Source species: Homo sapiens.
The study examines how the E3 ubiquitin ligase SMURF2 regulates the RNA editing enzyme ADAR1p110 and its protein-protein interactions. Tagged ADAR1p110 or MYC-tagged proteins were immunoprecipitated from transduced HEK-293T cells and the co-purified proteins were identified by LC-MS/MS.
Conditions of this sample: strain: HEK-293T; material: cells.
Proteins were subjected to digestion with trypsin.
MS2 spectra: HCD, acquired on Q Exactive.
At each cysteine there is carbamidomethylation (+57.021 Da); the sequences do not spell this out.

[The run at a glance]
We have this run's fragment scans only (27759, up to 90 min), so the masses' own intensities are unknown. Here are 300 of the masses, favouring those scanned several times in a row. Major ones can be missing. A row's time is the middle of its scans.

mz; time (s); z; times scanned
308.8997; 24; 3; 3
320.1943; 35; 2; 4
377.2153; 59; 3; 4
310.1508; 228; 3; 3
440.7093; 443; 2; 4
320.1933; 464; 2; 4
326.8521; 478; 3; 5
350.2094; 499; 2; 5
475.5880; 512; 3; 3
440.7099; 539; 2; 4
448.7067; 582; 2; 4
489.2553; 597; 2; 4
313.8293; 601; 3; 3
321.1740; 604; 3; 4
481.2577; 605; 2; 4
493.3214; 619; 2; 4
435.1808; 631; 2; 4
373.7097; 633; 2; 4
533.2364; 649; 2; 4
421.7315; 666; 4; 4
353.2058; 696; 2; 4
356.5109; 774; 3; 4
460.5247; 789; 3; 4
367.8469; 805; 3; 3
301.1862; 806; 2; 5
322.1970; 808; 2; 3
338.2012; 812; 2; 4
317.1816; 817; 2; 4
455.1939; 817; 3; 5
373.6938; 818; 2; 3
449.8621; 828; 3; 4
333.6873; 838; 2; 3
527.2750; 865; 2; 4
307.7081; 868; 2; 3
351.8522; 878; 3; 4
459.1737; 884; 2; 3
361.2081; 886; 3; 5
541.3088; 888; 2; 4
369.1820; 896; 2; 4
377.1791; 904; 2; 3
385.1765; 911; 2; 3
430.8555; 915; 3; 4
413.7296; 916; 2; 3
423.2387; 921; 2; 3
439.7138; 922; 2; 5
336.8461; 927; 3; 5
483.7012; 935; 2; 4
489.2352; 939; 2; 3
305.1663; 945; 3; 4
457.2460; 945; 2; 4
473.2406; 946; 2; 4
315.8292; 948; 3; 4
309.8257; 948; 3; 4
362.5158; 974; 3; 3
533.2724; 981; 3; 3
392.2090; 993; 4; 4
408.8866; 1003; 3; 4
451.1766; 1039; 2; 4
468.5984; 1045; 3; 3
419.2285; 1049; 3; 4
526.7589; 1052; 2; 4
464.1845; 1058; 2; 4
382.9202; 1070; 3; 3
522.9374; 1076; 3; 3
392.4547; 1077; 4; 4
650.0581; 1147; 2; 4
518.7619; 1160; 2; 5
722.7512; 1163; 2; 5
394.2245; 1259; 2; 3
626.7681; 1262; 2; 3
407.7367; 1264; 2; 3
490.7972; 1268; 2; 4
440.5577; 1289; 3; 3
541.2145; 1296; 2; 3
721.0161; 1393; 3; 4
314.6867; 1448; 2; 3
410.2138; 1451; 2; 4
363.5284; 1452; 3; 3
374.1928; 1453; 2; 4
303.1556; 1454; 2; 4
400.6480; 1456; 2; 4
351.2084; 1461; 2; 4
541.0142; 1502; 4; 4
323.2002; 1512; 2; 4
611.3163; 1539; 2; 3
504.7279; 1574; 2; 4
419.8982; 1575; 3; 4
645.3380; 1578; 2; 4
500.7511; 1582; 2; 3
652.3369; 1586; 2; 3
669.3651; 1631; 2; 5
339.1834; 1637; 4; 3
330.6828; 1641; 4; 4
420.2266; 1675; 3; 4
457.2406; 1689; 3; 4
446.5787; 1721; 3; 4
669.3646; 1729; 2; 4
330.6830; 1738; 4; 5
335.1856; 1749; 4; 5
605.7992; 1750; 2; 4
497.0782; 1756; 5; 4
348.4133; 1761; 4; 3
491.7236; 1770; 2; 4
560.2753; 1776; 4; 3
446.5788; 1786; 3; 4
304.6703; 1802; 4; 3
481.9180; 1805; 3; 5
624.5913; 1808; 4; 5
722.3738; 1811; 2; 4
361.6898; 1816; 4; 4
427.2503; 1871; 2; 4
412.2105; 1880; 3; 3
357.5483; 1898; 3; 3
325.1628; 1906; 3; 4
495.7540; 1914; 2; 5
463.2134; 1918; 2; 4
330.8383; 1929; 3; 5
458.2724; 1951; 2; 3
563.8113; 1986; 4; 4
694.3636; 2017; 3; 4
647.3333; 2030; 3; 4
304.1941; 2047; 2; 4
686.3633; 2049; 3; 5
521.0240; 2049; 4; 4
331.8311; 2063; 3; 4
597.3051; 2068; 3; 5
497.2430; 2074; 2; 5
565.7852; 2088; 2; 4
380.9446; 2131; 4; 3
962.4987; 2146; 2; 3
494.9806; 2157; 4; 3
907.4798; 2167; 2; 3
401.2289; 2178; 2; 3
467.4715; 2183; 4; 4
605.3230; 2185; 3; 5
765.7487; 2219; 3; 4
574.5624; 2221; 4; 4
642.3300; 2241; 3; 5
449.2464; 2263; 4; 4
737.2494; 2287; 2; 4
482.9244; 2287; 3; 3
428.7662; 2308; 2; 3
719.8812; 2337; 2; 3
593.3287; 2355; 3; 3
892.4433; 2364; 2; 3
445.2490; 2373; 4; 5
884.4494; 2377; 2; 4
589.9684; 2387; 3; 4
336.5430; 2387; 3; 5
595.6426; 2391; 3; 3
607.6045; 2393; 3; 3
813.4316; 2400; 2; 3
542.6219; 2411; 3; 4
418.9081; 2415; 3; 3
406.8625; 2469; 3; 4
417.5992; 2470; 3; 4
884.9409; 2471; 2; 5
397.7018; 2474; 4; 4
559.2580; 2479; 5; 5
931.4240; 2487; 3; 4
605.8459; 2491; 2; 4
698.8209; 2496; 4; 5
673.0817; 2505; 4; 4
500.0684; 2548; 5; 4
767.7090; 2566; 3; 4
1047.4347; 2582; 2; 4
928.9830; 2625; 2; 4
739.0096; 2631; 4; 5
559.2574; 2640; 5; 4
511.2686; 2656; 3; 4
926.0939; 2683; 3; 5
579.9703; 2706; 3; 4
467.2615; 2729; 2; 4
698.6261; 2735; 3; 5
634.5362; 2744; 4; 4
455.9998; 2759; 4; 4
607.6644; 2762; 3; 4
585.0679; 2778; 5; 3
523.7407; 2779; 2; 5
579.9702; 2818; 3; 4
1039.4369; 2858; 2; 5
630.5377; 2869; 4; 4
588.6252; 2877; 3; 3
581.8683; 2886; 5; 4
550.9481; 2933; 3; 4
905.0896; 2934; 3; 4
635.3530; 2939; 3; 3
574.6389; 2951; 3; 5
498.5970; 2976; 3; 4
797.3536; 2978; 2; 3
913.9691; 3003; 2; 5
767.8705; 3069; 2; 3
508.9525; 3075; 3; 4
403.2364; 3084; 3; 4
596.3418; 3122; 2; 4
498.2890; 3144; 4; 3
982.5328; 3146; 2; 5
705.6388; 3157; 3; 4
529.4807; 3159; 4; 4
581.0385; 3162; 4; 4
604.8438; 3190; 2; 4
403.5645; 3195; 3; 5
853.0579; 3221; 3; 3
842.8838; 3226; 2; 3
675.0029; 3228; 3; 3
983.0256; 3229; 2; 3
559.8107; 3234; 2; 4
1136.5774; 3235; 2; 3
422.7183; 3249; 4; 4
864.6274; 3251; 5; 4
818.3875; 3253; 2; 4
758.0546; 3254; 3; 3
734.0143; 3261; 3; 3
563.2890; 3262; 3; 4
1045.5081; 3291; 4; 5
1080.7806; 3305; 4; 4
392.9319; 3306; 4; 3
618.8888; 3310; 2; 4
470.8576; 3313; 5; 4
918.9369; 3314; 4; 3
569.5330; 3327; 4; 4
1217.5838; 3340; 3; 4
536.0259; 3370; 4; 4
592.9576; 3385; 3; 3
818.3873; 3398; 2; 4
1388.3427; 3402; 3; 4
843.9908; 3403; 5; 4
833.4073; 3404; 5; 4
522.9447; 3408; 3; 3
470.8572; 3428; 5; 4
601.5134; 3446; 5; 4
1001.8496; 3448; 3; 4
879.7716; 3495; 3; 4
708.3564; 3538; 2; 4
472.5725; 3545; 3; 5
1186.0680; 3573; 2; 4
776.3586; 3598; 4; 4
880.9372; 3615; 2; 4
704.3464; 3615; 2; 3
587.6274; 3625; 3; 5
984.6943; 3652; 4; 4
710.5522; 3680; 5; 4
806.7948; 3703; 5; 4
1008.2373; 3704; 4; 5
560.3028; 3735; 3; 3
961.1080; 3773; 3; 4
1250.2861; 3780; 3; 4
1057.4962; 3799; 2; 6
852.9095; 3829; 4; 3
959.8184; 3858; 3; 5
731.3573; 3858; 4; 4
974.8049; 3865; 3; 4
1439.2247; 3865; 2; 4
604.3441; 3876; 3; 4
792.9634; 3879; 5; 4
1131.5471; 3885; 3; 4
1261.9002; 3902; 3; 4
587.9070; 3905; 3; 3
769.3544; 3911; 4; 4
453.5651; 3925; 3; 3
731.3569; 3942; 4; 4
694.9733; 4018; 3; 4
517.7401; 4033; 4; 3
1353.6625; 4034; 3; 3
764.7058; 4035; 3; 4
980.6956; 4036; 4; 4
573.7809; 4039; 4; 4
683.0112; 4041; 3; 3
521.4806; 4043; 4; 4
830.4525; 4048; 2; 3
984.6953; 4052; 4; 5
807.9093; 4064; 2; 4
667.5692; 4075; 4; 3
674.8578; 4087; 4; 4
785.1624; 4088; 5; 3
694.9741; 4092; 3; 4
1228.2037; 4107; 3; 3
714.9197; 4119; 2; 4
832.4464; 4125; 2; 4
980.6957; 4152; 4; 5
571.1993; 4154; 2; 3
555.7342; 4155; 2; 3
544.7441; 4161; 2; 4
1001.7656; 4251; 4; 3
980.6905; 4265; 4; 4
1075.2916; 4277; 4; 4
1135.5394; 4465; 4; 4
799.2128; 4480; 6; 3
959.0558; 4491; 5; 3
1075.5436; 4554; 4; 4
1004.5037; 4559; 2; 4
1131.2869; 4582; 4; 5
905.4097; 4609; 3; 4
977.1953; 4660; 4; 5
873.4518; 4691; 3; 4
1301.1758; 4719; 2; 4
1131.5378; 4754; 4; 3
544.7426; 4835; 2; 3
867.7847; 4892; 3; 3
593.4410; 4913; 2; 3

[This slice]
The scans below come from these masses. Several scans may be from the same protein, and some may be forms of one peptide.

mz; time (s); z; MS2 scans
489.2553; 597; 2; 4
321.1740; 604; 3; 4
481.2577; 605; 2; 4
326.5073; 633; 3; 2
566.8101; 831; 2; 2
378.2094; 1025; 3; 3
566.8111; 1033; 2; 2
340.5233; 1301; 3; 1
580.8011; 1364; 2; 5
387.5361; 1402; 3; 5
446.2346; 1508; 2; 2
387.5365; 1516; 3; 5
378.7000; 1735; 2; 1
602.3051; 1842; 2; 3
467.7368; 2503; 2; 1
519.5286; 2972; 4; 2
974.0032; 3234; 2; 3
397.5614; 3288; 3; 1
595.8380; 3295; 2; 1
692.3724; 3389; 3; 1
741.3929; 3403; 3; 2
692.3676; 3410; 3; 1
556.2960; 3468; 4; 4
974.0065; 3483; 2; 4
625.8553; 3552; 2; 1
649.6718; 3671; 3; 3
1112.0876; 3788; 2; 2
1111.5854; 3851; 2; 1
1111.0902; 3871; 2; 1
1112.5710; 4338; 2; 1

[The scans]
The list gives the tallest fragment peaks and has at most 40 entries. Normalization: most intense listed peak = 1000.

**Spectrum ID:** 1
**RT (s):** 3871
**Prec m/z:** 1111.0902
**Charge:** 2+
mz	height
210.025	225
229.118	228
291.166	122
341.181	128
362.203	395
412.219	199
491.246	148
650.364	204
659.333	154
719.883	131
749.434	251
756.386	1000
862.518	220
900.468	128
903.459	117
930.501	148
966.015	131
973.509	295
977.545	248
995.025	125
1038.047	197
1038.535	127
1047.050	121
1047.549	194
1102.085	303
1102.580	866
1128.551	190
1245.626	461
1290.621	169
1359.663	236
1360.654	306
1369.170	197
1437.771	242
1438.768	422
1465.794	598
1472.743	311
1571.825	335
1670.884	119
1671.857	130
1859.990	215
What each peak is: y3+ = 291.166, y4+ = 362.203, y5+ = 491.246, y7+ = 659.333, y8+ = 756.386, y9+ = 903.459, y12+ = 1245.626, y13+ = 1359.663, y14+ = 1472.743, y15+ = 1571.825, y16+ = 1670.884, y18++ = 973.509, b5+ = 650.364, b6+ = 749.434, b7+ = 862.518, b12+ = 1465.794, b16+ = 1859.990, b16++ = 930.501, b17++ = 966.015, b19++ = 1038.047, parent-H2O++ = 1102.085, parent-NH3++ = 1102.580
Plausible peptides:
#1 FKFQVVINGREFPPAEAGSK, 0.99

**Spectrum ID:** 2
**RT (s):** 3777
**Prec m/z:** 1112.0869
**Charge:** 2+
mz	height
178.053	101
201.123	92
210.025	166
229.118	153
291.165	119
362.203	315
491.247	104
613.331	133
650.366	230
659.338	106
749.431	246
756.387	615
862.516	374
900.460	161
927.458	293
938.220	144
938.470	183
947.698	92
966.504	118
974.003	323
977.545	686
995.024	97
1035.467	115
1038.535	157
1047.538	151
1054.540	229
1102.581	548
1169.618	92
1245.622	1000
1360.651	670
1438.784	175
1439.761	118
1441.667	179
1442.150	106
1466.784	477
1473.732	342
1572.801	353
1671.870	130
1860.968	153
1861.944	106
What each peak is: y3+ = 291.165, y4+ = 362.203, y5+ = 491.247, y7+ = 659.338, y8+ = 756.387, y12+ = 1245.622, y13+ = 1360.651, y14+ = 1473.732, y15+ = 1572.801, y16+ = 1671.870, y17++ = 900.460, y18++ = 974.003, b5+ = 650.366, b6+ = 749.431, b7+ = 862.516, b8+ = 977.545, b12+ = 1466.784, b16+ = 1860.968, b17++ = 966.504, b18++ = 995.024, b19++ = 1038.535, a12+ = 1438.784, parent-H2O++ = 1102.581, int(IN(deam)-CO) = 201.123, int(IN(deam)) = 229.118
Plausible peptides:
#1 FKFQVVIN(deam)GREFPPAEAGSK selected as M+1, 0.90

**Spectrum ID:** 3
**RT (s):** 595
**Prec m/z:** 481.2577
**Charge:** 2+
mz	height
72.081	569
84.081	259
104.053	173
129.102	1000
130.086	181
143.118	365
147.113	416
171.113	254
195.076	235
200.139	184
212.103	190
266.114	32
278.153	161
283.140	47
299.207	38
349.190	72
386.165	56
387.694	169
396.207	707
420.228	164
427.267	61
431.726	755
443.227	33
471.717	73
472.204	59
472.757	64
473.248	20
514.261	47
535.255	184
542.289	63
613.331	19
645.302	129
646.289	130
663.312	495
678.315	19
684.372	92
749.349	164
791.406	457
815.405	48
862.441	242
What each peak is: y1+ = 147.113, y2+ = 278.153, y3+ = 349.190, y4+ = 420.228, y5+ = 535.255, y6+ = 663.312, y7+ = 791.406, y7++ = 396.207, y8+ = 862.441, y8++ = 431.726, b2+ = 171.113, b3+ = 299.207, b4+ = 427.267, b5+ = 542.289, b6+ = 613.331, b7+ = 684.372, b8+ = 815.405, y1-H2O+ = 129.102, y1-NH3+ = 130.086, y6-H2O+ = 645.302, y6-NH3+ = 646.289, y7-NH3++ = 387.694, a2+ = 143.118, int(AK) = 200.139, int(QDAA) = 386.165, int(AKQD) = 443.227, imm(V) = 72.081, imm(K-NH3) = 84.081, imm(M) = 104.053
Plausible peptides:
#1 VAKQDAAMK, 0.90

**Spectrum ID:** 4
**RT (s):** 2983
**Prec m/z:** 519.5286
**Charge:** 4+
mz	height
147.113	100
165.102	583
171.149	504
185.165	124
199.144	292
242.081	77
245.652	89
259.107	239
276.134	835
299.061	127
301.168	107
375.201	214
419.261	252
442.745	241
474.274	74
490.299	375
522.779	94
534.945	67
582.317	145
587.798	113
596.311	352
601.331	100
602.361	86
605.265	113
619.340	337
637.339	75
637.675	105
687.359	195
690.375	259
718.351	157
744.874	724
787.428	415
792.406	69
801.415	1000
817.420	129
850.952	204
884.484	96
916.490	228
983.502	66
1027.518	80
What each peak is: y1+ = 147.113, y4+ = 419.261, y5+ = 490.299, y5++ = 245.652, y6+ = 619.340, y7+ = 690.375, y8+ = 787.428, y9+ = 884.484, y9++ = 442.745, y13++ = 687.359, y14++ = 744.874, y15++ = 801.415, y16++ = 850.952, b2+ = 276.134, b3+ = 375.201, b4+ = 474.274, b9++ = 522.779, b10++ = 596.311, y6-H2O+ = 601.331, y6-H2O++ = 301.168, y15-H2O++ = 792.406, b2-NH3+ = 259.107, b9-NH3+ = 1027.518, b10-NH3++ = 587.798, int(VV-CO) = 171.149, int(VV) = 199.144
Plausible peptides:
#1 FQVVIN(deam)GREFPPAEAGSKK, 0.99

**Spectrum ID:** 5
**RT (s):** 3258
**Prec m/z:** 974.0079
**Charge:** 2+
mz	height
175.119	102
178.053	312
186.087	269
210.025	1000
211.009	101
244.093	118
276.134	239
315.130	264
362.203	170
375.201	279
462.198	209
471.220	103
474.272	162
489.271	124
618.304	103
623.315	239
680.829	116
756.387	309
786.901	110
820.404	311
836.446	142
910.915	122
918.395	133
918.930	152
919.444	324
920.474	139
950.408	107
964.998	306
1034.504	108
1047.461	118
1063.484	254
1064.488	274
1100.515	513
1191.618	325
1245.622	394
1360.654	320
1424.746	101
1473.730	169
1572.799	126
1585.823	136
Against scan 4, this peptide measures about 128.08 Da lighter. The peaks in common include that scan's b2+, b3+ and b4+. Shifted by that mass, divided by the ion's charge: scan 4's y9+ to 756.387 (y8+ here), y13++ to 623.315 (y12++ here), y14++ to 680.829 (y13++ here), y16++ to 786.901 (y15++ here).
What each peak is: y4+ = 362.203, y8+ = 756.387, y12+ = 1245.622, y12++ = 623.315, y13+ = 1360.654, y13++ = 680.829, y14+ = 1473.730, y15+ = 1572.799, y15++ = 786.901, y16++ = 836.446, b2+ = 276.134, b3+ = 375.201, b4+ = 474.272, b10+ = 1191.618, b15-NH3++ = 820.404, parent-H2O++ = 964.998, int(EFPP) = 471.220
Plausible peptides:
#1 FQVVIN(deam)GREFPPAEAGSK, 0.90

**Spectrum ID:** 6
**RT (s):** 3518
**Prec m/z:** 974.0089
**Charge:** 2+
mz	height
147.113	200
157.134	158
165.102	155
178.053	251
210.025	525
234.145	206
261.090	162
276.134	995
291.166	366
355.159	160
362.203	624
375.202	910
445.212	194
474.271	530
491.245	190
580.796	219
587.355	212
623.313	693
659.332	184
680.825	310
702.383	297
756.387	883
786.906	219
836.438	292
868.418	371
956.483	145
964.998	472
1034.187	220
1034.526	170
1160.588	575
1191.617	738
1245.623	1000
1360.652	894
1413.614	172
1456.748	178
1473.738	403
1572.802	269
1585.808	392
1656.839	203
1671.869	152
Same precursor as scan 5, but 4 min later. The peaks in common include scan 5's y12+, y12++, y13+, y13++, y14+, y15+, y15++ and y16++.
What each peak is: y1+ = 147.113, y2+ = 234.145, y3+ = 291.166, y4+ = 362.203, y5+ = 491.245, y7+ = 659.332, y8+ = 756.387, y12+ = 1245.623, y12++ = 623.313, y13+ = 1360.652, y13++ = 680.825, y14+ = 1473.738, y15+ = 1572.802, y15++ = 786.906, y16+ = 1671.869, y16++ = 836.438, b2+ = 276.134, b3+ = 375.202, b4+ = 474.271, b5+ = 587.355, b6+ = 702.383, b10+ = 1191.617, b13+ = 1456.748, b14+ = 1585.808, b15+ = 1656.839, parent-H2O++ = 964.998
Plausible peptides:
#1 FQVVIN(deam)GREFPPAEAGSK, 0.90

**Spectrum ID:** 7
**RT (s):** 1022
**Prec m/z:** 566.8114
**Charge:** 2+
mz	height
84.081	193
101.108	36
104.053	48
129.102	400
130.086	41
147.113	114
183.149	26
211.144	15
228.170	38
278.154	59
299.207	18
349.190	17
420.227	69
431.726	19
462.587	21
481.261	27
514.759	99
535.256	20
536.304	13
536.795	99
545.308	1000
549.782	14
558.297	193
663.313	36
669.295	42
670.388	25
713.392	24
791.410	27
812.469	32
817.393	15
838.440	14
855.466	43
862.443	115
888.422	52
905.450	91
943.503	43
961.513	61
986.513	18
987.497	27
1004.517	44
Relative to scan 3, the neutral mass is about 171.11 Da heavier. Shared peaks include that scan's y1+, y2+, y3+, y4+, y5+ and y6+. Shifted by that mass: scan 3's b5+ to 713.392 (b6+ here), b7+ to 855.466 (b8+ here), b8+ to 986.513 (b9+ here).
What each peak is: y1+ = 147.113, y2+ = 278.154, y3+ = 349.190, y4+ = 420.227, y5+ = 535.256, y6+ = 663.313, y8+ = 905.450, y9+ = 1004.517, b2+ = 228.170, b3+ = 299.207, b6+ = 713.392, b8+ = 855.466, b9+ = 986.513, y1-H2O+ = 129.102, y1-NH3+ = 130.086, y7-NH3+ = 817.393, y8-NH3+ = 888.422, y9-NH3+ = 987.497, b2-NH3+ = 211.144, b8-NH3+ = 838.440, a1+ = 101.108, parent-NH3++ = 558.297, imm(K-NH3) = 84.081, imm(M) = 104.053
Plausible peptides:
#1 KVAK(carb)QDAAMK, 0.70
#2 K(carb)VAKQDAAMK, 0.15

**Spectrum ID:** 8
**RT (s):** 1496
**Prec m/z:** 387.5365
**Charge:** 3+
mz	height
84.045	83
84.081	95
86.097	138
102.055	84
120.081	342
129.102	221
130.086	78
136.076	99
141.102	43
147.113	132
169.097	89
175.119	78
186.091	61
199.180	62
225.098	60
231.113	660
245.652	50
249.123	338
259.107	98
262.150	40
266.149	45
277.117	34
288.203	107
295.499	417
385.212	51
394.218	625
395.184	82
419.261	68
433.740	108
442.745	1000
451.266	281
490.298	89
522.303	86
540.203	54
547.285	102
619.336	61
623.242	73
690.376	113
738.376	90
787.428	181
Against scan 4, the neutral mass is about 914.50 Da lighter. Shared peaks include that scan's y1+, y4+, y5+, y5++, y6+, y7+, y8+ and y9++.
What each peak is: y1+ = 147.113, y4+ = 419.261, y5+ = 490.298, y5++ = 245.652, y6+ = 619.336, y7+ = 690.376, y8+ = 787.428, y8++ = 394.218, y9++ = 442.745, y9+++ = 295.499, b2+ = 277.117, y1-H2O+ = 129.102, y1-NH3+ = 130.086, y8-H2O++ = 385.212, y9-H2O++ = 433.740, b2-H2O+ = 259.107, a1+ = 102.055, a2+ = 249.123, int(PA-CO) = 141.102, int(PA) = 169.097, int(PPA) = 266.149, imm(E-H2O) = 84.045, imm(K-NH3) = 84.081, imm(F) = 120.081
Plausible peptides:
#1 EFPPAEAGSKK, 0.99

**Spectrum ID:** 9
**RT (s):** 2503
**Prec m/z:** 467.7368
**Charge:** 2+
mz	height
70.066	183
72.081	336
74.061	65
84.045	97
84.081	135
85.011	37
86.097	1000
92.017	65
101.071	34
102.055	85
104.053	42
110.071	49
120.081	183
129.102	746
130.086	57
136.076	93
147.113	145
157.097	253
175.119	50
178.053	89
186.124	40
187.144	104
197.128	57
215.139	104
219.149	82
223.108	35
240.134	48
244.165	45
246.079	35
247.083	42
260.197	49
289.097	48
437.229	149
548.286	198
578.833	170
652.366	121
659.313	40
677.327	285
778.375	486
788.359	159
What each peak is: y1+ = 147.113, y2+ = 260.197, y4+ = 548.286, y5+ = 677.327, y6+ = 778.375, b1+ = 157.097, b6+ = 788.359, y1-NH3+ = 130.086, y5-H2O+ = 659.313, b2-H2O+ = 240.134, a1+ = 129.102, int(CQ) = 289.097, imm(T) = 74.061, imm(E-H2O) = 84.045, imm(K-NH3) = 84.081, imm(L/I) = 86.097, imm(Q) = 101.071, imm(E) = 102.055
Plausible peptides:
#1 (carb)-LTECQLK, 0.90

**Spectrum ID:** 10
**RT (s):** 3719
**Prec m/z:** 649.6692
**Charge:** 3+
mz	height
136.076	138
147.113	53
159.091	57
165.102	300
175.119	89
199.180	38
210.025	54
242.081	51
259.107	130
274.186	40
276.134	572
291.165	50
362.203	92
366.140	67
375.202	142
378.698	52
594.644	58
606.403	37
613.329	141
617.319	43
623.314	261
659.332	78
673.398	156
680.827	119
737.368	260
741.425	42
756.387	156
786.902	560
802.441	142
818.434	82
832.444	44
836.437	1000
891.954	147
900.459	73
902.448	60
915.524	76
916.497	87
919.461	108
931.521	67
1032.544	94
Same neutral mass as scan 5, in a different charge state, but 8 min later. The peaks in common include scan 5's b2+, b3+, y4+, y8+, y12++, y13++, y15++ and y16++.
What each peak is: y1+ = 147.113, y3+ = 291.165, y4+ = 362.203, y7+ = 659.332, y8+ = 756.387, y8++ = 378.698, y12++ = 623.314, y13++ = 680.827, y14++ = 737.368, y15++ = 786.902, y16++ = 836.437, y17++ = 900.459, b2+ = 276.134, b3+ = 375.202, b2-NH3+ = 259.107
Plausible peptides:
#1 FQVVIN(deam)GREFPPAEAGSK, 0.99

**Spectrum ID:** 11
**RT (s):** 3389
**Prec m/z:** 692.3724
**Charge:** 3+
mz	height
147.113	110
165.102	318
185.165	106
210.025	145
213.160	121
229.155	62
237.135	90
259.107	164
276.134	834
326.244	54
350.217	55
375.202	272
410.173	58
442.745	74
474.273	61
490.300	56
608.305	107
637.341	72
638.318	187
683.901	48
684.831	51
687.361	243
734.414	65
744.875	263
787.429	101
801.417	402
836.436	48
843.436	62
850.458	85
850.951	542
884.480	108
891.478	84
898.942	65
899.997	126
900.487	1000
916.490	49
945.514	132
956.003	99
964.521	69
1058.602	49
Same neutral mass as scan 4, in a different charge state, but 7 min later. Shared peaks include scan 4's y5+, y8+, y9+, y9++, y13++, y14++, y15++ and y16++.
What each peak is: y1+ = 147.113, y5+ = 490.300, y8+ = 787.429, y9+ = 884.480, y9++ = 442.745, y13++ = 687.361, y14++ = 744.875, y15++ = 801.417, y16++ = 850.951, y17++ = 900.487, y18++ = 964.521, b2+ = 276.134, b3+ = 375.202, b4+ = 474.273, y17-H2O++ = 891.478, b2-NH3+ = 259.107, int(VI-CO) = 185.165, int(VI) = 213.160
Plausible peptides:
#1 FQVVIN(deam)GREFPPAEAGSKK, 0.99

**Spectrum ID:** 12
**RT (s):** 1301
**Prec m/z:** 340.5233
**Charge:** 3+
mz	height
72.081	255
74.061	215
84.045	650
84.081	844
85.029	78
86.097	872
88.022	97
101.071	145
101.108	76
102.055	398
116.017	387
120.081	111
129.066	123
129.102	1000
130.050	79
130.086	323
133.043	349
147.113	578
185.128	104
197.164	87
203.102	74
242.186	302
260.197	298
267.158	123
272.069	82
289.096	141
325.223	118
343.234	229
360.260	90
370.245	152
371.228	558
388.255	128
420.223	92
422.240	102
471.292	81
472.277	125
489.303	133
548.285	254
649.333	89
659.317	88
Compared with scan 9, the neutral mass is about 85.09 Da heavier. The peaks in common include that scan's y1+, y2+ and y4+. Shifted by that mass: scan 9's b1+ to 242.186 (b2+ here).
What each peak is: y1+ = 147.113, y1++ = 74.061, y2+ = 260.197, y3+ = 388.255, y4+ = 548.285, b2+ = 242.186, b3+ = 343.234, b4+ = 472.277, y1-H2O+ = 129.102, y1-NH3+ = 130.086, y3-H2O+ = 370.245, y3-NH3+ = 371.228, y5-H2O+ = 659.317, b3-H2O+ = 325.223, a1+ = 101.108, int(CQ) = 289.096, imm(E-H2O) = 84.045, imm(K-NH3) = 84.081, imm(L/I) = 86.097, imm(Q) = 101.071, imm(E) = 102.055, imm(C(cam)) = 133.043
Plausible peptides:
#1 KLTECQLK, 0.99

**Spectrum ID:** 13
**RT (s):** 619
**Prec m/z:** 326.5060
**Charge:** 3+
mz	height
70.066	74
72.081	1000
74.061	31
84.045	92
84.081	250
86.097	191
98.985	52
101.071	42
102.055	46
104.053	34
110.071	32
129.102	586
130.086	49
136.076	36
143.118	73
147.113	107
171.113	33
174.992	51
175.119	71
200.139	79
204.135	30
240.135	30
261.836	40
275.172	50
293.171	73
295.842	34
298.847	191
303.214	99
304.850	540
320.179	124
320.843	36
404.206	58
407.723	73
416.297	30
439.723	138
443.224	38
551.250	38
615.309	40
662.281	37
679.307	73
Against scan 3, the neutral mass is about 16.00 Da heavier. The peaks in common include scan 3's b2+ and y1+. Shifted by that mass, divided by the ion's charge: scan 3's y5+ to 551.250, y6+ to 679.307, y7++ to 404.206, y8++ to 439.723.
What each peak is: y1+ = 147.113, y1++ = 74.061, y5+ = 551.250, y6+ = 679.307, y7++ = 404.206, y8++ = 439.723, b2+ = 171.113, y1-H2O+ = 129.102, y1-NH3+ = 130.086, y6-CH4SO+ = 615.309, y6-NH3+ = 662.281, y8-CH4SO++ = 407.723, a2+ = 143.118, int(AKQD) = 443.224, imm(V) = 72.081, imm(Q-NH3) = 84.045, imm(K-NH3) = 84.081, imm(Q) = 101.071, imm(M) = 104.053
Plausible peptides:
#1 VAKQDAAM(ox)K, 0.90

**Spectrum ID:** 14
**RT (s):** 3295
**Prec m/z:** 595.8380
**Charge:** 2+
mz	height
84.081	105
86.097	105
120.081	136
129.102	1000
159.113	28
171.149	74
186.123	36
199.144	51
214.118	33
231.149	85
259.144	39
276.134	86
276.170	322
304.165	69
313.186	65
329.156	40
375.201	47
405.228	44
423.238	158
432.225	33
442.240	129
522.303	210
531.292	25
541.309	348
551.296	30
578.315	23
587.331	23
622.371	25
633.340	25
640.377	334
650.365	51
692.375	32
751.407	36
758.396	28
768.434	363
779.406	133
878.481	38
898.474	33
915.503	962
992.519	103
Compared with scan 1, this peptide measures about 1030.50 Da lighter. The peaks in common include that scan's b5+. Shifted by that mass: that scan's y13+ to 329.156 (y3+ here), y14+ to 442.240 (y4+ here), y15+ to 541.309 (y5+ here), y16+ to 640.377 (y6+ here).
What each peak is: y3+ = 329.156, y4+ = 442.240, y5+ = 541.309, y6+ = 640.377, y7+ = 768.434, y8+ = 915.503, y9++ = 522.303, b2+ = 276.170, b3+ = 423.238, b4+ = 551.296, b5+ = 650.365, y7-NH3+ = 751.407, y8-NH3+ = 898.474, b2-NH3+ = 259.144, b3-H2O+ = 405.228, b5-NH3+ = 633.340, a5+ = 622.371, int(VV-CO) = 171.149, int(VV) = 199.144, int(FQ) = 276.134, int(FQV) = 375.201, imm(K-NH3) = 84.081, imm(L/I) = 86.097, imm(F) = 120.081
Plausible peptides:
#1 FKFQVVIN(-nh3)GR, 0.70

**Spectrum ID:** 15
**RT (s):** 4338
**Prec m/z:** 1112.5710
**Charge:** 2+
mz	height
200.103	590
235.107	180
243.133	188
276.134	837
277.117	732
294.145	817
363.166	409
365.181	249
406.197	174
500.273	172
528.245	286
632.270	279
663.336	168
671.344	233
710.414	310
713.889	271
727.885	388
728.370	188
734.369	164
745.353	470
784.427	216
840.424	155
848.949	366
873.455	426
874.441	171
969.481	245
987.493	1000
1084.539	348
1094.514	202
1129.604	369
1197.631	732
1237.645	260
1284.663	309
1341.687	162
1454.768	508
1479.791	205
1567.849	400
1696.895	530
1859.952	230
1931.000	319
What each peak is: y2+ = 294.145, y3+ = 365.181, y4+ = 528.245, y11+ = 1237.645, y13+ = 1479.791, b5+ = 632.270, b6+ = 745.353, b7+ = 873.455, b8+ = 987.493, b9+ = 1084.539, b10+ = 1197.631, b11+ = 1284.663, b12+ = 1341.687, b12++ = 671.344, b13+ = 1454.768, b13++ = 727.885, b14+ = 1567.849, b14++ = 784.427, b15+ = 1696.895, b15++ = 848.949, b16+ = 1859.952, b17+ = 1931.000, y2-H2O+ = 276.134, y2-NH3+ = 277.117, b8-H2O+ = 969.481, int(AQ) = 200.103, int(YA) = 235.107, int(LE) = 243.133, int(YAQ) = 363.166, int(LEY) = 406.197
Plausible peptides:
#1 LTECQLKNPISGLLEYAQF, 0.99

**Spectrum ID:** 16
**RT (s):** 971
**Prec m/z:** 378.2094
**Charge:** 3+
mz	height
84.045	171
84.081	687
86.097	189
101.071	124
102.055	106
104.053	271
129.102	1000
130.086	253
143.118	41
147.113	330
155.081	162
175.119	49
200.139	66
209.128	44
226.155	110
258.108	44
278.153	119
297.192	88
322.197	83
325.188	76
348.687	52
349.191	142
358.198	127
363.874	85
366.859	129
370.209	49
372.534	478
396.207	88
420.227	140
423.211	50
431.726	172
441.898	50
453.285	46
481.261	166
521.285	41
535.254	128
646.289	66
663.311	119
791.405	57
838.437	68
Against scan 3, the neutral mass is about 171.11 Da heavier. Shared peaks include that scan's y2+, y3+, y4+, y5+, y6+, y7+, y7++ and y8++.
What each peak is: y1+ = 147.113, y2+ = 278.153, y3+ = 349.191, y4+ = 420.227, y5+ = 535.254, y6+ = 663.311, y7+ = 791.405, y7++ = 396.207, y8++ = 431.726, y9++ = 481.261, y1-H2O+ = 129.102, y1-NH3+ = 130.086, y6-NH3+ = 646.289, y8-NH3++ = 423.211, b3-NH3+ = 325.188, b4-NH3+ = 453.285, b6-NH3++ = 348.687, b8-NH3+ = 838.437, parent-NH3+++ = 372.534, int(AK) = 200.139, int(DAA) = 258.108, imm(Q-NH3) = 84.045, imm(K-NH3) = 84.081, imm(Q) = 101.071, imm(M) = 104.053
Plausible peptides:
#1 (carb)-KVAKQDAAMK, 0.75
#2 K(carb)VAKQDAAMK, 0.15

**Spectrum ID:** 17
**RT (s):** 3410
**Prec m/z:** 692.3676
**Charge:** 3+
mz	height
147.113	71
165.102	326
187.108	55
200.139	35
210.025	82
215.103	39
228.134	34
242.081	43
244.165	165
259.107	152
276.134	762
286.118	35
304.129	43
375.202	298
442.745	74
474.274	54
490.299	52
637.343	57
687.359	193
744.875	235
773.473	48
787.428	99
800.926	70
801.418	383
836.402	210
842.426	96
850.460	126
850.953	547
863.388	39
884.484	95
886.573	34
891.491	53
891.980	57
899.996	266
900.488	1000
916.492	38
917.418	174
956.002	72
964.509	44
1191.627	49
Same neutral mass as scan 4, in a different charge state, but 7 min later. Recurring here: that scan's y5+, y8+, y9+, y9++, y13++, y14++, y15++ and y16++.
What each peak is: y1+ = 147.113, y5+ = 490.299, y8+ = 787.428, y9+ = 884.484, y9++ = 442.745, y13++ = 687.359, y14++ = 744.875, y15++ = 801.418, y16++ = 850.953, y17++ = 900.488, y18++ = 964.509, b2+ = 276.134, b3+ = 375.202, b4+ = 474.274, y17-NH3++ = 891.980, b2-NH3+ = 259.107, int(QV-CO) = 200.139, int(QV) = 228.134
Plausible peptides:
#1 FQVVIN(deam)GREFPPAEAGSKK, 0.98

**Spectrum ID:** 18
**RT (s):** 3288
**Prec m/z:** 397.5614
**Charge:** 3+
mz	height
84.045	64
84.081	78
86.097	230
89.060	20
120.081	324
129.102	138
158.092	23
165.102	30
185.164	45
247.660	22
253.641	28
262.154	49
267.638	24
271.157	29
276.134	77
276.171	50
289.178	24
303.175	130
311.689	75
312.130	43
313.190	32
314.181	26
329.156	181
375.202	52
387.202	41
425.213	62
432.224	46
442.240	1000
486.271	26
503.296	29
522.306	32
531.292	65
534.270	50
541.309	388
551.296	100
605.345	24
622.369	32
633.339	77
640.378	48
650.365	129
Compared with scan 1, the neutral mass is about 1030.50 Da lighter. The peaks in common include scan 1's b5+. Moved by the same mass: that scan's y13+ to 329.156 (y3+ here), y14+ to 442.240 (y4+ here), y15+ to 541.309 (y5+ here), y16+ to 640.378 (y6+ here).
What each peak is: y3+ = 329.156, y4+ = 442.240, y5+ = 541.309, y5++ = 271.157, y6+ = 640.378, y9++ = 522.306, b2+ = 276.171, b4+ = 551.296, b5+ = 650.365, y1-NH3+ = 158.092, y3-NH3+ = 312.130, y4-NH3+ = 425.213, b4-NH3+ = 534.270, b4-NH3++ = 267.638, b5-NH3+ = 633.339, a5+ = 622.369, int(FQ) = 276.134, int(FQV) = 375.202, int(KFQV) = 503.296, imm(Q-NH3) = 84.045, imm(K-NH3) = 84.081, imm(L/I) = 86.097, imm(F) = 120.081
Plausible peptides:
#1 FKFQVVIN(-nh3)GR, 0.70

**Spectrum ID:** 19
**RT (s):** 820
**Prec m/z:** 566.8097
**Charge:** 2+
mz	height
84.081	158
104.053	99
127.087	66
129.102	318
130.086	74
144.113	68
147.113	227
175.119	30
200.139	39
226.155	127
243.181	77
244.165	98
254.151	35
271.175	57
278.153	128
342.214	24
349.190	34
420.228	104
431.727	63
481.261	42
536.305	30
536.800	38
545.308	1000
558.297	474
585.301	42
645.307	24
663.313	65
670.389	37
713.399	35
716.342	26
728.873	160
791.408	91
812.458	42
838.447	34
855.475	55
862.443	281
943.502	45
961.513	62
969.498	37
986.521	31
Relative to scan 3, this peptide measures about 171.10 Da heavier. Recurring here: scan 3's y1+, y2+, y3+, y4+, y6+, y7+, y8+ and y8++. Shifted by that mass: that scan's b2+ to 342.214 (b3+ here), b5+ to 713.399 (b6+ here), b7+ to 855.475 (b8+ here).
What each peak is: y1+ = 147.113, y2+ = 278.153, y3+ = 349.190, y4+ = 420.228, y6+ = 663.313, y7+ = 791.408, y8+ = 862.443, y8++ = 431.727, y9+ = 961.513, y9++ = 481.261, b2+ = 271.175, b3+ = 342.214, b6+ = 713.399, b8+ = 855.475, y1-H2O+ = 129.102, y1-NH3+ = 130.086, y6-H2O+ = 645.307, y9-H2O+ = 943.502, b2-NH3+ = 254.151, b8-NH3+ = 838.447, a1+ = 144.113, a2+ = 243.181, parent-NH3++ = 558.297, int(AK) = 200.139, imm(K-NH3) = 84.081, imm(M) = 104.053
Plausible peptides:
#1 K(carb)VAKQDAAMK, 0.60
#2 (carb)-KVAKQDAAMK, 0.30

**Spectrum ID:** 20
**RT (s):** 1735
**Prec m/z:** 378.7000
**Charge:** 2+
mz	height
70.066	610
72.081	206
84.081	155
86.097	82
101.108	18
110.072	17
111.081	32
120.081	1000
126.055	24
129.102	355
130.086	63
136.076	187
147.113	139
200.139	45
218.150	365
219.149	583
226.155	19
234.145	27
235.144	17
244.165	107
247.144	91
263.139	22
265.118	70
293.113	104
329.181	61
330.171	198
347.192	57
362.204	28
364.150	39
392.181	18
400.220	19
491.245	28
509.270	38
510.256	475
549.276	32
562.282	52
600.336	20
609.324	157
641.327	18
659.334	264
Relative to scan 1, the neutral mass is about 1464.78 Da lighter. The peaks in common include scan 1's y4+, y5+ and y7+.
What each peak is: y1+ = 147.113, y2+ = 234.145, y4+ = 362.204, y5+ = 491.245, y6+ = 562.282, y7+ = 659.334, y7++ = 330.171, y1-H2O+ = 129.102, y1-NH3+ = 130.086, y7-H2O+ = 641.327, imm(P) = 70.066, imm(K-NH3) = 84.081, imm(K) = 101.108
Plausible peptides:
#1 PPAEAGSK, 0.99

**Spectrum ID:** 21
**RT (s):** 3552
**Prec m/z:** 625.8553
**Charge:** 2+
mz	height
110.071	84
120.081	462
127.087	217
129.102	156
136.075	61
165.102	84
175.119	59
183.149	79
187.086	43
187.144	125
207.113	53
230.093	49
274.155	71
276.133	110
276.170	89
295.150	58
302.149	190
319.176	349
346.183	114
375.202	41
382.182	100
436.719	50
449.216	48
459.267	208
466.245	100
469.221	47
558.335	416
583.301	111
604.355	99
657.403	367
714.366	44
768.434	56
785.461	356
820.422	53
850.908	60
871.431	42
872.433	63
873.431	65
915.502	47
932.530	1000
What each peak is: y1+ = 175.119, y3+ = 346.183, y4+ = 459.267, y5+ = 558.335, y6+ = 657.403, y7+ = 785.461, y8+ = 932.530, b2+ = 319.176, b3+ = 466.245, y7-NH3+ = 768.434, y8-NH3+ = 915.502, b2-NH3+ = 302.149, b3-NH3+ = 449.216, int(FQ) = 276.133, int(FQV) = 375.202, imm(F) = 120.081
Plausible peptides:
#1 FK(carb)FQVVINGR, 0.70
#2 (carb)-FKFQVVINGR, 0.20

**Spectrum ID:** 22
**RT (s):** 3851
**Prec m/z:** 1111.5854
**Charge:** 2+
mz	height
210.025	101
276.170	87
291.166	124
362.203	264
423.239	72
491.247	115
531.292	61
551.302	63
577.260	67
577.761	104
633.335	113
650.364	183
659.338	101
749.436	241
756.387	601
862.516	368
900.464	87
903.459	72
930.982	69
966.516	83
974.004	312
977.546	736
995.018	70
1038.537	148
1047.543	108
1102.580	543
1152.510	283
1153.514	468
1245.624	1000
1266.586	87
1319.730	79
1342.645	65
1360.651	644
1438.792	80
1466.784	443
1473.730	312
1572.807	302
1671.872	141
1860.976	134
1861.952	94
Compared with scan 1, the neutral mass is about 0.99 Da heavier. Recurring here: that scan's b7+, y3+, y4+, y5+, y7+, y8+, y9+ and y12+. Moved by the same mass, divided by the ion's charge: that scan's b12+ to 1466.784, b16+ to 1860.976, b16++ to 930.982, b17++ to 966.516, b19++ to 1038.537.
What each peak is: y3+ = 291.166, y4+ = 362.203, y5+ = 491.247, y7+ = 659.338, y8+ = 756.387, y9+ = 903.459, y12+ = 1245.624, y13+ = 1360.651, y14+ = 1473.730, y15+ = 1572.807, y16+ = 1671.872, y17++ = 900.464, y18++ = 974.004, b2+ = 276.170, b3+ = 423.239, b4+ = 551.302, b5+ = 650.364, b6+ = 749.436, b7+ = 862.516, b8+ = 977.546, b11+ = 1319.730, b12+ = 1466.784, b16+ = 1860.976, b16++ = 930.982, b17++ = 966.516, b18++ = 995.018, b19++ = 1038.537, y13-H2O+ = 1342.645, b5-NH3+ = 633.335, a12+ = 1438.792, parent-H2O++ = 1102.580
Plausible peptides:
#1 FKFQVVIN(deam)GREFPPAEAGSK, 0.99

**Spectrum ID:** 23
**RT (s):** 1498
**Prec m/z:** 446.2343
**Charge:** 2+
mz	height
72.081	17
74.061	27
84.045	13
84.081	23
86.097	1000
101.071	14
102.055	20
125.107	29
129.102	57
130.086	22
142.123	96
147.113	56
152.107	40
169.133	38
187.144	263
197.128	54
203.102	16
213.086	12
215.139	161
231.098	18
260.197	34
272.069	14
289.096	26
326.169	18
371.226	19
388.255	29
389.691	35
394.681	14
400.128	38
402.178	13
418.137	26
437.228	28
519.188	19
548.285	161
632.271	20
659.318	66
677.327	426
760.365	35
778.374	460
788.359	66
Compared with scan 9, this peptide measures about 43.00 Da lighter. Recurring here: that scan's y1+, y2+, y4+, y5+ and y6+.
What each peak is: y1+ = 147.113, y2+ = 260.197, y3+ = 388.255, y4+ = 548.285, y5+ = 677.327, y6+ = 778.374, y6++ = 389.691, b2+ = 215.139, b5+ = 632.271, y1-H2O+ = 129.102, y1-NH3+ = 130.086, y3-NH3+ = 371.226, y5-H2O+ = 659.318, y6-H2O+ = 760.365, b2-H2O+ = 197.128, b3-H2O+ = 326.169, a2+ = 187.144, parent-H2O++ = 437.228, int(TE-CO) = 203.102, int(TE-H2O) = 213.086, int(TE) = 231.098, int(CQ) = 289.096, int(ECQ-H2O) = 400.128, int(CQL) = 402.178, int(ECQ) = 418.137, int(TECQ) = 519.188, imm(T) = 74.061, imm(E-H2O) = 84.045, imm(K-NH3) = 84.081, imm(L/I) = 86.097, imm(Q) = 101.071, imm(E) = 102.055
Plausible peptides:
#1 LTECQLK, 0.99

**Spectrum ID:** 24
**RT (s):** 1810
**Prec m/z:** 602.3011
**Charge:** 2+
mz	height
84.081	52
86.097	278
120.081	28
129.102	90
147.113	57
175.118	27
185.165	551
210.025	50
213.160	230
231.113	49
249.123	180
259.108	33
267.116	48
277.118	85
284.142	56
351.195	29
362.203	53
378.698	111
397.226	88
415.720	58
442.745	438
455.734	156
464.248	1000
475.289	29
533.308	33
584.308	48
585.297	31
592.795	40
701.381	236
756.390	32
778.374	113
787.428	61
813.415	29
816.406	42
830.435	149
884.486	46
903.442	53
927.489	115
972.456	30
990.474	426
What each peak is: y1+ = 147.113, y5+ = 533.308, y8+ = 830.435, y8++ = 415.720, y9+ = 927.489, y9++ = 464.248, b2+ = 277.118, y1-H2O+ = 129.102, y8-NH3+ = 813.415, y9-NH3++ = 455.734, b2-H2O+ = 259.108, a2+ = 249.123, imm(K-NH3) = 84.081, imm(F) = 120.081
Plausible peptides:
#1 EFPPAEAGSK(carb)K, 0.35

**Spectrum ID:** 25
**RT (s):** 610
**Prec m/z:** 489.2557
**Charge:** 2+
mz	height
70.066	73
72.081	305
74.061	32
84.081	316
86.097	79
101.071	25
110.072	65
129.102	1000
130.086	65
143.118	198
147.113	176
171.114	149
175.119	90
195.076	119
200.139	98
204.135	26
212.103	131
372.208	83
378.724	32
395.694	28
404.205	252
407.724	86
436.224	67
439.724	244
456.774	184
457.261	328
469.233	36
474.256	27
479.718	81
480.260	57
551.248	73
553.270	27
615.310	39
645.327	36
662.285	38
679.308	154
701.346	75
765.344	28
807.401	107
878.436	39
The same neutral mass as scan 13, at another charge and at about the same time. Shared peaks include scan 13's b2+, y1+, y5+, y6+, y7++ and y8++.
What each peak is: y1+ = 147.113, y4+ = 436.224, y5+ = 551.248, y6+ = 679.308, y7+ = 807.401, y7++ = 404.205, y8+ = 878.436, y8++ = 439.724, b2+ = 171.114, y1-H2O+ = 129.102, y1-NH3+ = 130.086, y6-CH4SO+ = 615.310, y6-NH3+ = 662.285, y7-CH4SO++ = 372.208, y7-NH3++ = 395.694, y8-CH4SO++ = 407.724, a2+ = 143.118, parent-CH4SO++ = 457.261, parent-H2O++ = 480.260, imm(V) = 72.081, imm(K-NH3) = 84.081, imm(Q) = 101.071
Plausible peptides:
#1 VAKQDAAM(ox)K, 0.99

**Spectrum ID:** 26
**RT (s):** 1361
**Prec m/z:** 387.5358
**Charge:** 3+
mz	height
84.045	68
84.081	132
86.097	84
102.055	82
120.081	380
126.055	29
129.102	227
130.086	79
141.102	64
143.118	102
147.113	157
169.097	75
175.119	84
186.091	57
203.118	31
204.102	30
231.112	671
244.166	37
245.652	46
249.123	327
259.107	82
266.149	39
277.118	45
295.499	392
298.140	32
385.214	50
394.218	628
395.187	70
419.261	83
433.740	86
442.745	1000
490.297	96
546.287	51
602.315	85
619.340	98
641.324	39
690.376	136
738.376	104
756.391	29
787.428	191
Same precursor as scan 8, but 2 min earlier. Recurring here: scan 8's y5+, y5++, y6+, y7+, y8+, y8++, y9++ and y9+++.
What each peak is: y1+ = 147.113, y4+ = 419.261, y5+ = 490.297, y5++ = 245.652, y6+ = 619.340, y7+ = 690.376, y8+ = 787.428, y8++ = 394.218, y9++ = 442.745, y9+++ = 295.499, b2+ = 277.118, y1-H2O+ = 129.102, y1-NH3+ = 130.086, y6-NH3+ = 602.315, y8-H2O++ = 385.214, y9-H2O++ = 433.740, b2-H2O+ = 259.107, a1+ = 102.055, a2+ = 249.123, int(PA-CO) = 141.102, int(PA) = 169.097, int(PPA) = 266.149, int(PAE) = 298.140, imm(E-H2O) = 84.045, imm(K-NH3) = 84.081, imm(F) = 120.081
Plausible peptides:
#1 EFPPAEAGSKK, 0.99

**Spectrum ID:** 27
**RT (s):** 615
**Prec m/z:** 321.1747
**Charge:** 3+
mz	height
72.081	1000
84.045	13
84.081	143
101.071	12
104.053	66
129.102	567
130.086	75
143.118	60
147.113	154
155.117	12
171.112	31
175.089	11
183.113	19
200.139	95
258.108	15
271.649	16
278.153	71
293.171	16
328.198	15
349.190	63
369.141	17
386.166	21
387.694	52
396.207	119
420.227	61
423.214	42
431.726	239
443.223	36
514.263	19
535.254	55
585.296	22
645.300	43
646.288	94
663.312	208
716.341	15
Same neutral mass as scan 3, at another charge and at about the same time. Recurring here: that scan's y1+, y2+, y3+, y4+, y5+, y6+, y7++ and y8++.
What each peak is: y1+ = 147.113, y2+ = 278.153, y3+ = 349.190, y4+ = 420.227, y5+ = 535.254, y6+ = 663.312, y7++ = 396.207, y8++ = 431.726, b2+ = 171.112, b5++ = 271.649, y1-H2O+ = 129.102, y1-NH3+ = 130.086, y6-H2O+ = 645.300, y6-NH3+ = 646.288, y7-NH3++ = 387.694, y8-NH3++ = 423.214, a2+ = 143.118, int(AK) = 200.139, int(DAA) = 258.108, int(AKQ) = 328.198, int(QDAA) = 386.166, int(AKQD) = 443.223, imm(V) = 72.081, imm(Q-NH3) = 84.045, imm(K-NH3) = 84.081, imm(Q) = 101.071, imm(M) = 104.053
Plausible peptides:
#1 VAKQDAAMK, 0.99

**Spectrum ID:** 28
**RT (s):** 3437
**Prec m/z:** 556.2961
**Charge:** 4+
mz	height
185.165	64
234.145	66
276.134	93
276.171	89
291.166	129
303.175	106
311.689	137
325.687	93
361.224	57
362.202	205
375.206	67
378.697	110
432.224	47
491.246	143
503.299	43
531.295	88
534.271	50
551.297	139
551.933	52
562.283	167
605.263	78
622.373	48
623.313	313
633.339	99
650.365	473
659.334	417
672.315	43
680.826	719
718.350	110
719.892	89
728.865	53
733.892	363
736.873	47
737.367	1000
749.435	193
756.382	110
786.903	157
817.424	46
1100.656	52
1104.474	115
Same neutral mass as scan 22, at another charge, but 7 min earlier. The peaks in common include scan 22's b4+, b5+, b6+, y3+, y4+, y5+, y7+ and y8+.
What each peak is: y2+ = 234.145, y3+ = 291.166, y4+ = 362.202, y5+ = 491.246, y6+ = 562.283, y7+ = 659.334, y8+ = 756.382, y8++ = 378.697, y12++ = 623.313, y13++ = 680.826, y14++ = 737.367, y15++ = 786.903, b2+ = 276.171, b4+ = 551.297, b5+ = 650.365, b5++ = 325.687, b6+ = 749.435, b12++ = 733.892, y13-NH3++ = 672.315, b4-NH3+ = 534.271, b5-NH3+ = 633.339, a5+ = 622.373, int(FQ) = 276.134, int(KFQV) = 503.299
Plausible peptides:
#1 FKFQVVIN(deam)GREFPPAEAGSK, 0.99

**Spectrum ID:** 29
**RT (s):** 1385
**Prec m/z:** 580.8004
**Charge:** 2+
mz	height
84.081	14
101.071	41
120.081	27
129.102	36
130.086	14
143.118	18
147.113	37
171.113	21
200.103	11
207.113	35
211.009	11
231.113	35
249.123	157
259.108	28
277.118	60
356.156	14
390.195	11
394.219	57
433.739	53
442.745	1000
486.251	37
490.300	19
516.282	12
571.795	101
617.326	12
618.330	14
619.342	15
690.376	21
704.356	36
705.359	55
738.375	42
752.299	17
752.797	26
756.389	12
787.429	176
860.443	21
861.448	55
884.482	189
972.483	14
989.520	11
Same neutral mass as scan 26, at another charge and at about the same time. Shared peaks include scan 26's b2+, y1+, y5+, y6+, y7+, y8+, y8++ and y9++.
What each peak is: y1+ = 147.113, y5+ = 490.300, y6+ = 619.342, y7+ = 690.376, y8+ = 787.429, y8++ = 394.219, y9+ = 884.482, y9++ = 442.745, y10++ = 516.282, b2+ = 277.118, y1-H2O+ = 129.102, y1-NH3+ = 130.086, y9-H2O++ = 433.739, b2-H2O+ = 259.108, a2+ = 249.123, parent-H2O++ = 571.795, imm(K-NH3) = 84.081, imm(F) = 120.081
Plausible peptides:
#1 EFPPAEAGSKK, 0.99

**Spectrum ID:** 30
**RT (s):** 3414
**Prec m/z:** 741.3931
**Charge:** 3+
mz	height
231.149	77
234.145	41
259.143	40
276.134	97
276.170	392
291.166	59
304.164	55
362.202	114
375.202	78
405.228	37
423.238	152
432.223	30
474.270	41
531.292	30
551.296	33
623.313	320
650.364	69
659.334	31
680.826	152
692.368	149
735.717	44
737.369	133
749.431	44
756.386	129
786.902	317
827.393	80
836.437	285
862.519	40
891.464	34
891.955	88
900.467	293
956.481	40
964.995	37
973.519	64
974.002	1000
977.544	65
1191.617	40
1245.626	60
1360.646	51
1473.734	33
Same neutral mass as scan 22, in a different charge state, but 7 min earlier. Shared peaks include scan 22's y4+, y7+, y8+, y12+, y13+, y14+, y17++ and y18++.
What each peak is: y2+ = 234.145, y3+ = 291.166, y4+ = 362.202, y7+ = 659.334, y8+ = 756.386, y12+ = 1245.626, y12++ = 623.313, y13+ = 1360.646, y13++ = 680.826, y14+ = 1473.734, y14++ = 737.369, y15++ = 786.902, y16++ = 836.437, y17++ = 900.467, y18++ = 974.002, y19+++ = 692.368, b2+ = 276.170, b3+ = 423.238, b4+ = 551.296, b5+ = 650.364, b6+ = 749.431, b7+ = 862.519, b8+ = 977.544, y17-H2O++ = 891.464, y17-NH3++ = 891.955, y18-H2O++ = 964.995, b2-NH3+ = 259.143, b3-H2O+ = 405.228, parent-NH3+++ = 735.717, int(FQ) = 276.134, int(FQV) = 375.202, int(FQVV) = 474.270
Plausible peptides:
#1 FKFQVVIN(deam)GREFPPAEAGSK, 0.99

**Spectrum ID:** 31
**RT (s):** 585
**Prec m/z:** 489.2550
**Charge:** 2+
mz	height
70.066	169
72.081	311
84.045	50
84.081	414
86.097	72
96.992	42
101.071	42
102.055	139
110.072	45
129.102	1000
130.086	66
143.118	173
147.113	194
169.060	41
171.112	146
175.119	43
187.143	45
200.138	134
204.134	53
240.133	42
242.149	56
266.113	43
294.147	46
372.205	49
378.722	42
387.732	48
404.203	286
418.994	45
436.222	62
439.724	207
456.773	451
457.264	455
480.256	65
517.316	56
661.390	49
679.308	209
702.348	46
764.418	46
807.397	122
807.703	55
Same neutral mass as scan 13, in a different charge state. Shared peaks include that scan's b2+, y1+, y6+, y7++ and y8++.
What each peak is: y1+ = 147.113, y2+ = 294.147, y4+ = 436.222, y6+ = 679.308, y7+ = 807.397, y7++ = 404.203, y8++ = 439.724, b2+ = 171.112, y1-H2O+ = 129.102, y1-NH3+ = 130.086, y7-CH4SO++ = 372.205, a2+ = 143.118, parent-H2O++ = 480.256, imm(V) = 72.081, imm(Q-NH3) = 84.045, imm(K-NH3) = 84.081, imm(Q) = 101.071
Plausible peptides:
#1 VAKQDAAM(ox)K, 0.90

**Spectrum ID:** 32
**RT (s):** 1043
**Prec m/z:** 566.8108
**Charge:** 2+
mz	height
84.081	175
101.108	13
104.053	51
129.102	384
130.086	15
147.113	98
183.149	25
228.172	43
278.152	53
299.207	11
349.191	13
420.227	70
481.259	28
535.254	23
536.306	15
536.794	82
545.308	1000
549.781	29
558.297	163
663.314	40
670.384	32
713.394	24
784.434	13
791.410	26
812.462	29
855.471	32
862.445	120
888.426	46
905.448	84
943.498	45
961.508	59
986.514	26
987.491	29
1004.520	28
Compared with scan 27, the neutral mass is about 171.10 Da heavier. Shared peaks include scan 27's y1+, y2+, y3+, y4+, y5+ and y6+.
What each peak is: y1+ = 147.113, y2+ = 278.152, y3+ = 349.191, y4+ = 420.227, y5+ = 535.254, y6+ = 663.314, y8+ = 905.448, y9+ = 1004.520, b2+ = 228.172, b3+ = 299.207, b6+ = 713.394, b7+ = 784.434, b8+ = 855.471, b9+ = 986.514, y1-H2O+ = 129.102, y1-NH3+ = 130.086, y8-NH3+ = 888.426, y9-NH3+ = 987.491, a1+ = 101.108, parent-NH3++ = 558.297, imm(K-NH3) = 84.081, imm(M) = 104.053
Plausible peptides:
#1 KVAK(carb)QDAAMK, 0.70
#2 K(carb)VAKQDAAMK, 0.10

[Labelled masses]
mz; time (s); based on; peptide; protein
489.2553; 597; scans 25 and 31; VAKQDAAM(ox)K; ADAR
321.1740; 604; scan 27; VAKQDAAMK; ADAR
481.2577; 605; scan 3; VAKQDAAMK; ADAR
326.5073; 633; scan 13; VAKQDAAM(ox)K; ADAR
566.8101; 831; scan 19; K(carb)VAKQDAAMK (site uncertain); ADAR
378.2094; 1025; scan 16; (carb)-KVAKQDAAMK (site uncertain); ADAR
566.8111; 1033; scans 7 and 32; KVAK(carb)QDAAMK (site uncertain); ADAR
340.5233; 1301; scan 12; KLTECQLK; ADAR
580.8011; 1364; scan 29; EFPPAEAGSKK; ADAR
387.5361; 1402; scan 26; EFPPAEAGSKK; ADAR
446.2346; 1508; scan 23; LTECQLK; ADAR
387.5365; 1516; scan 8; EFPPAEAGSKK; ADAR
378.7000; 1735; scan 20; PPAEAGSK; ADAR
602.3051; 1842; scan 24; EFPPAEAGSK(carb)K (only a guess); ADAR, if the peptide is right
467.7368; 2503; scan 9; (carb)-LTECQLK; ADAR
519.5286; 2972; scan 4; FQVVIN(deam)GREFPPAEAGSKK; ADAR
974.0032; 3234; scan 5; FQVVIN(deam)GREFPPAEAGSK; ADAR
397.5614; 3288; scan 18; FKFQVVIN(-nh3)GR (uncertain); ADAR, if the peptide is right
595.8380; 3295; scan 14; FKFQVVIN(-nh3)GR (uncertain); ADAR, if the peptide is right
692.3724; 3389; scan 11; FQVVIN(deam)GREFPPAEAGSKK; ADAR
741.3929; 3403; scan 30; FKFQVVIN(deam)GREFPPAEAGSK; ADAR
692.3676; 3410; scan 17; FQVVIN(deam)GREFPPAEAGSKK; ADAR
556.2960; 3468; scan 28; FKFQVVIN(deam)GREFPPAEAGSK; ADAR
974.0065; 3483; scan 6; FQVVIN(deam)GREFPPAEAGSK; ADAR
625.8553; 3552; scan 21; FK(carb)FQVVINGR (site uncertain); ADAR
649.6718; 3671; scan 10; FQVVIN(deam)GREFPPAEAGSK; ADAR
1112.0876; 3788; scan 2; FKFQVVIN(deam)GREFPPAEAGSK selected as M+1; ADAR
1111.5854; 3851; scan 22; FKFQVVIN(deam)GREFPPAEAGSK; ADAR
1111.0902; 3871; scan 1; FKFQVVINGREFPPAEAGSK; ADAR
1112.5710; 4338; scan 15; LTECQLKNPISGLLEYAQF; ADAR

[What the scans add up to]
- Scans 1, 2, 3, 4, 5, 6, 7, 8, 9, 10, 11, 12, 13, 15, 16, 17, 19, 20, 21, 22, 23, 25, 26, 27, 28, 29, 30 and 31: 11 peptides of Double-stranded RNA-specific adenosine deaminase (ADAR, P55265). These scans cover residues 495-514 and 535-564 of its 1226 residues. Scans 14, 18, 24 and 32 may belong here too.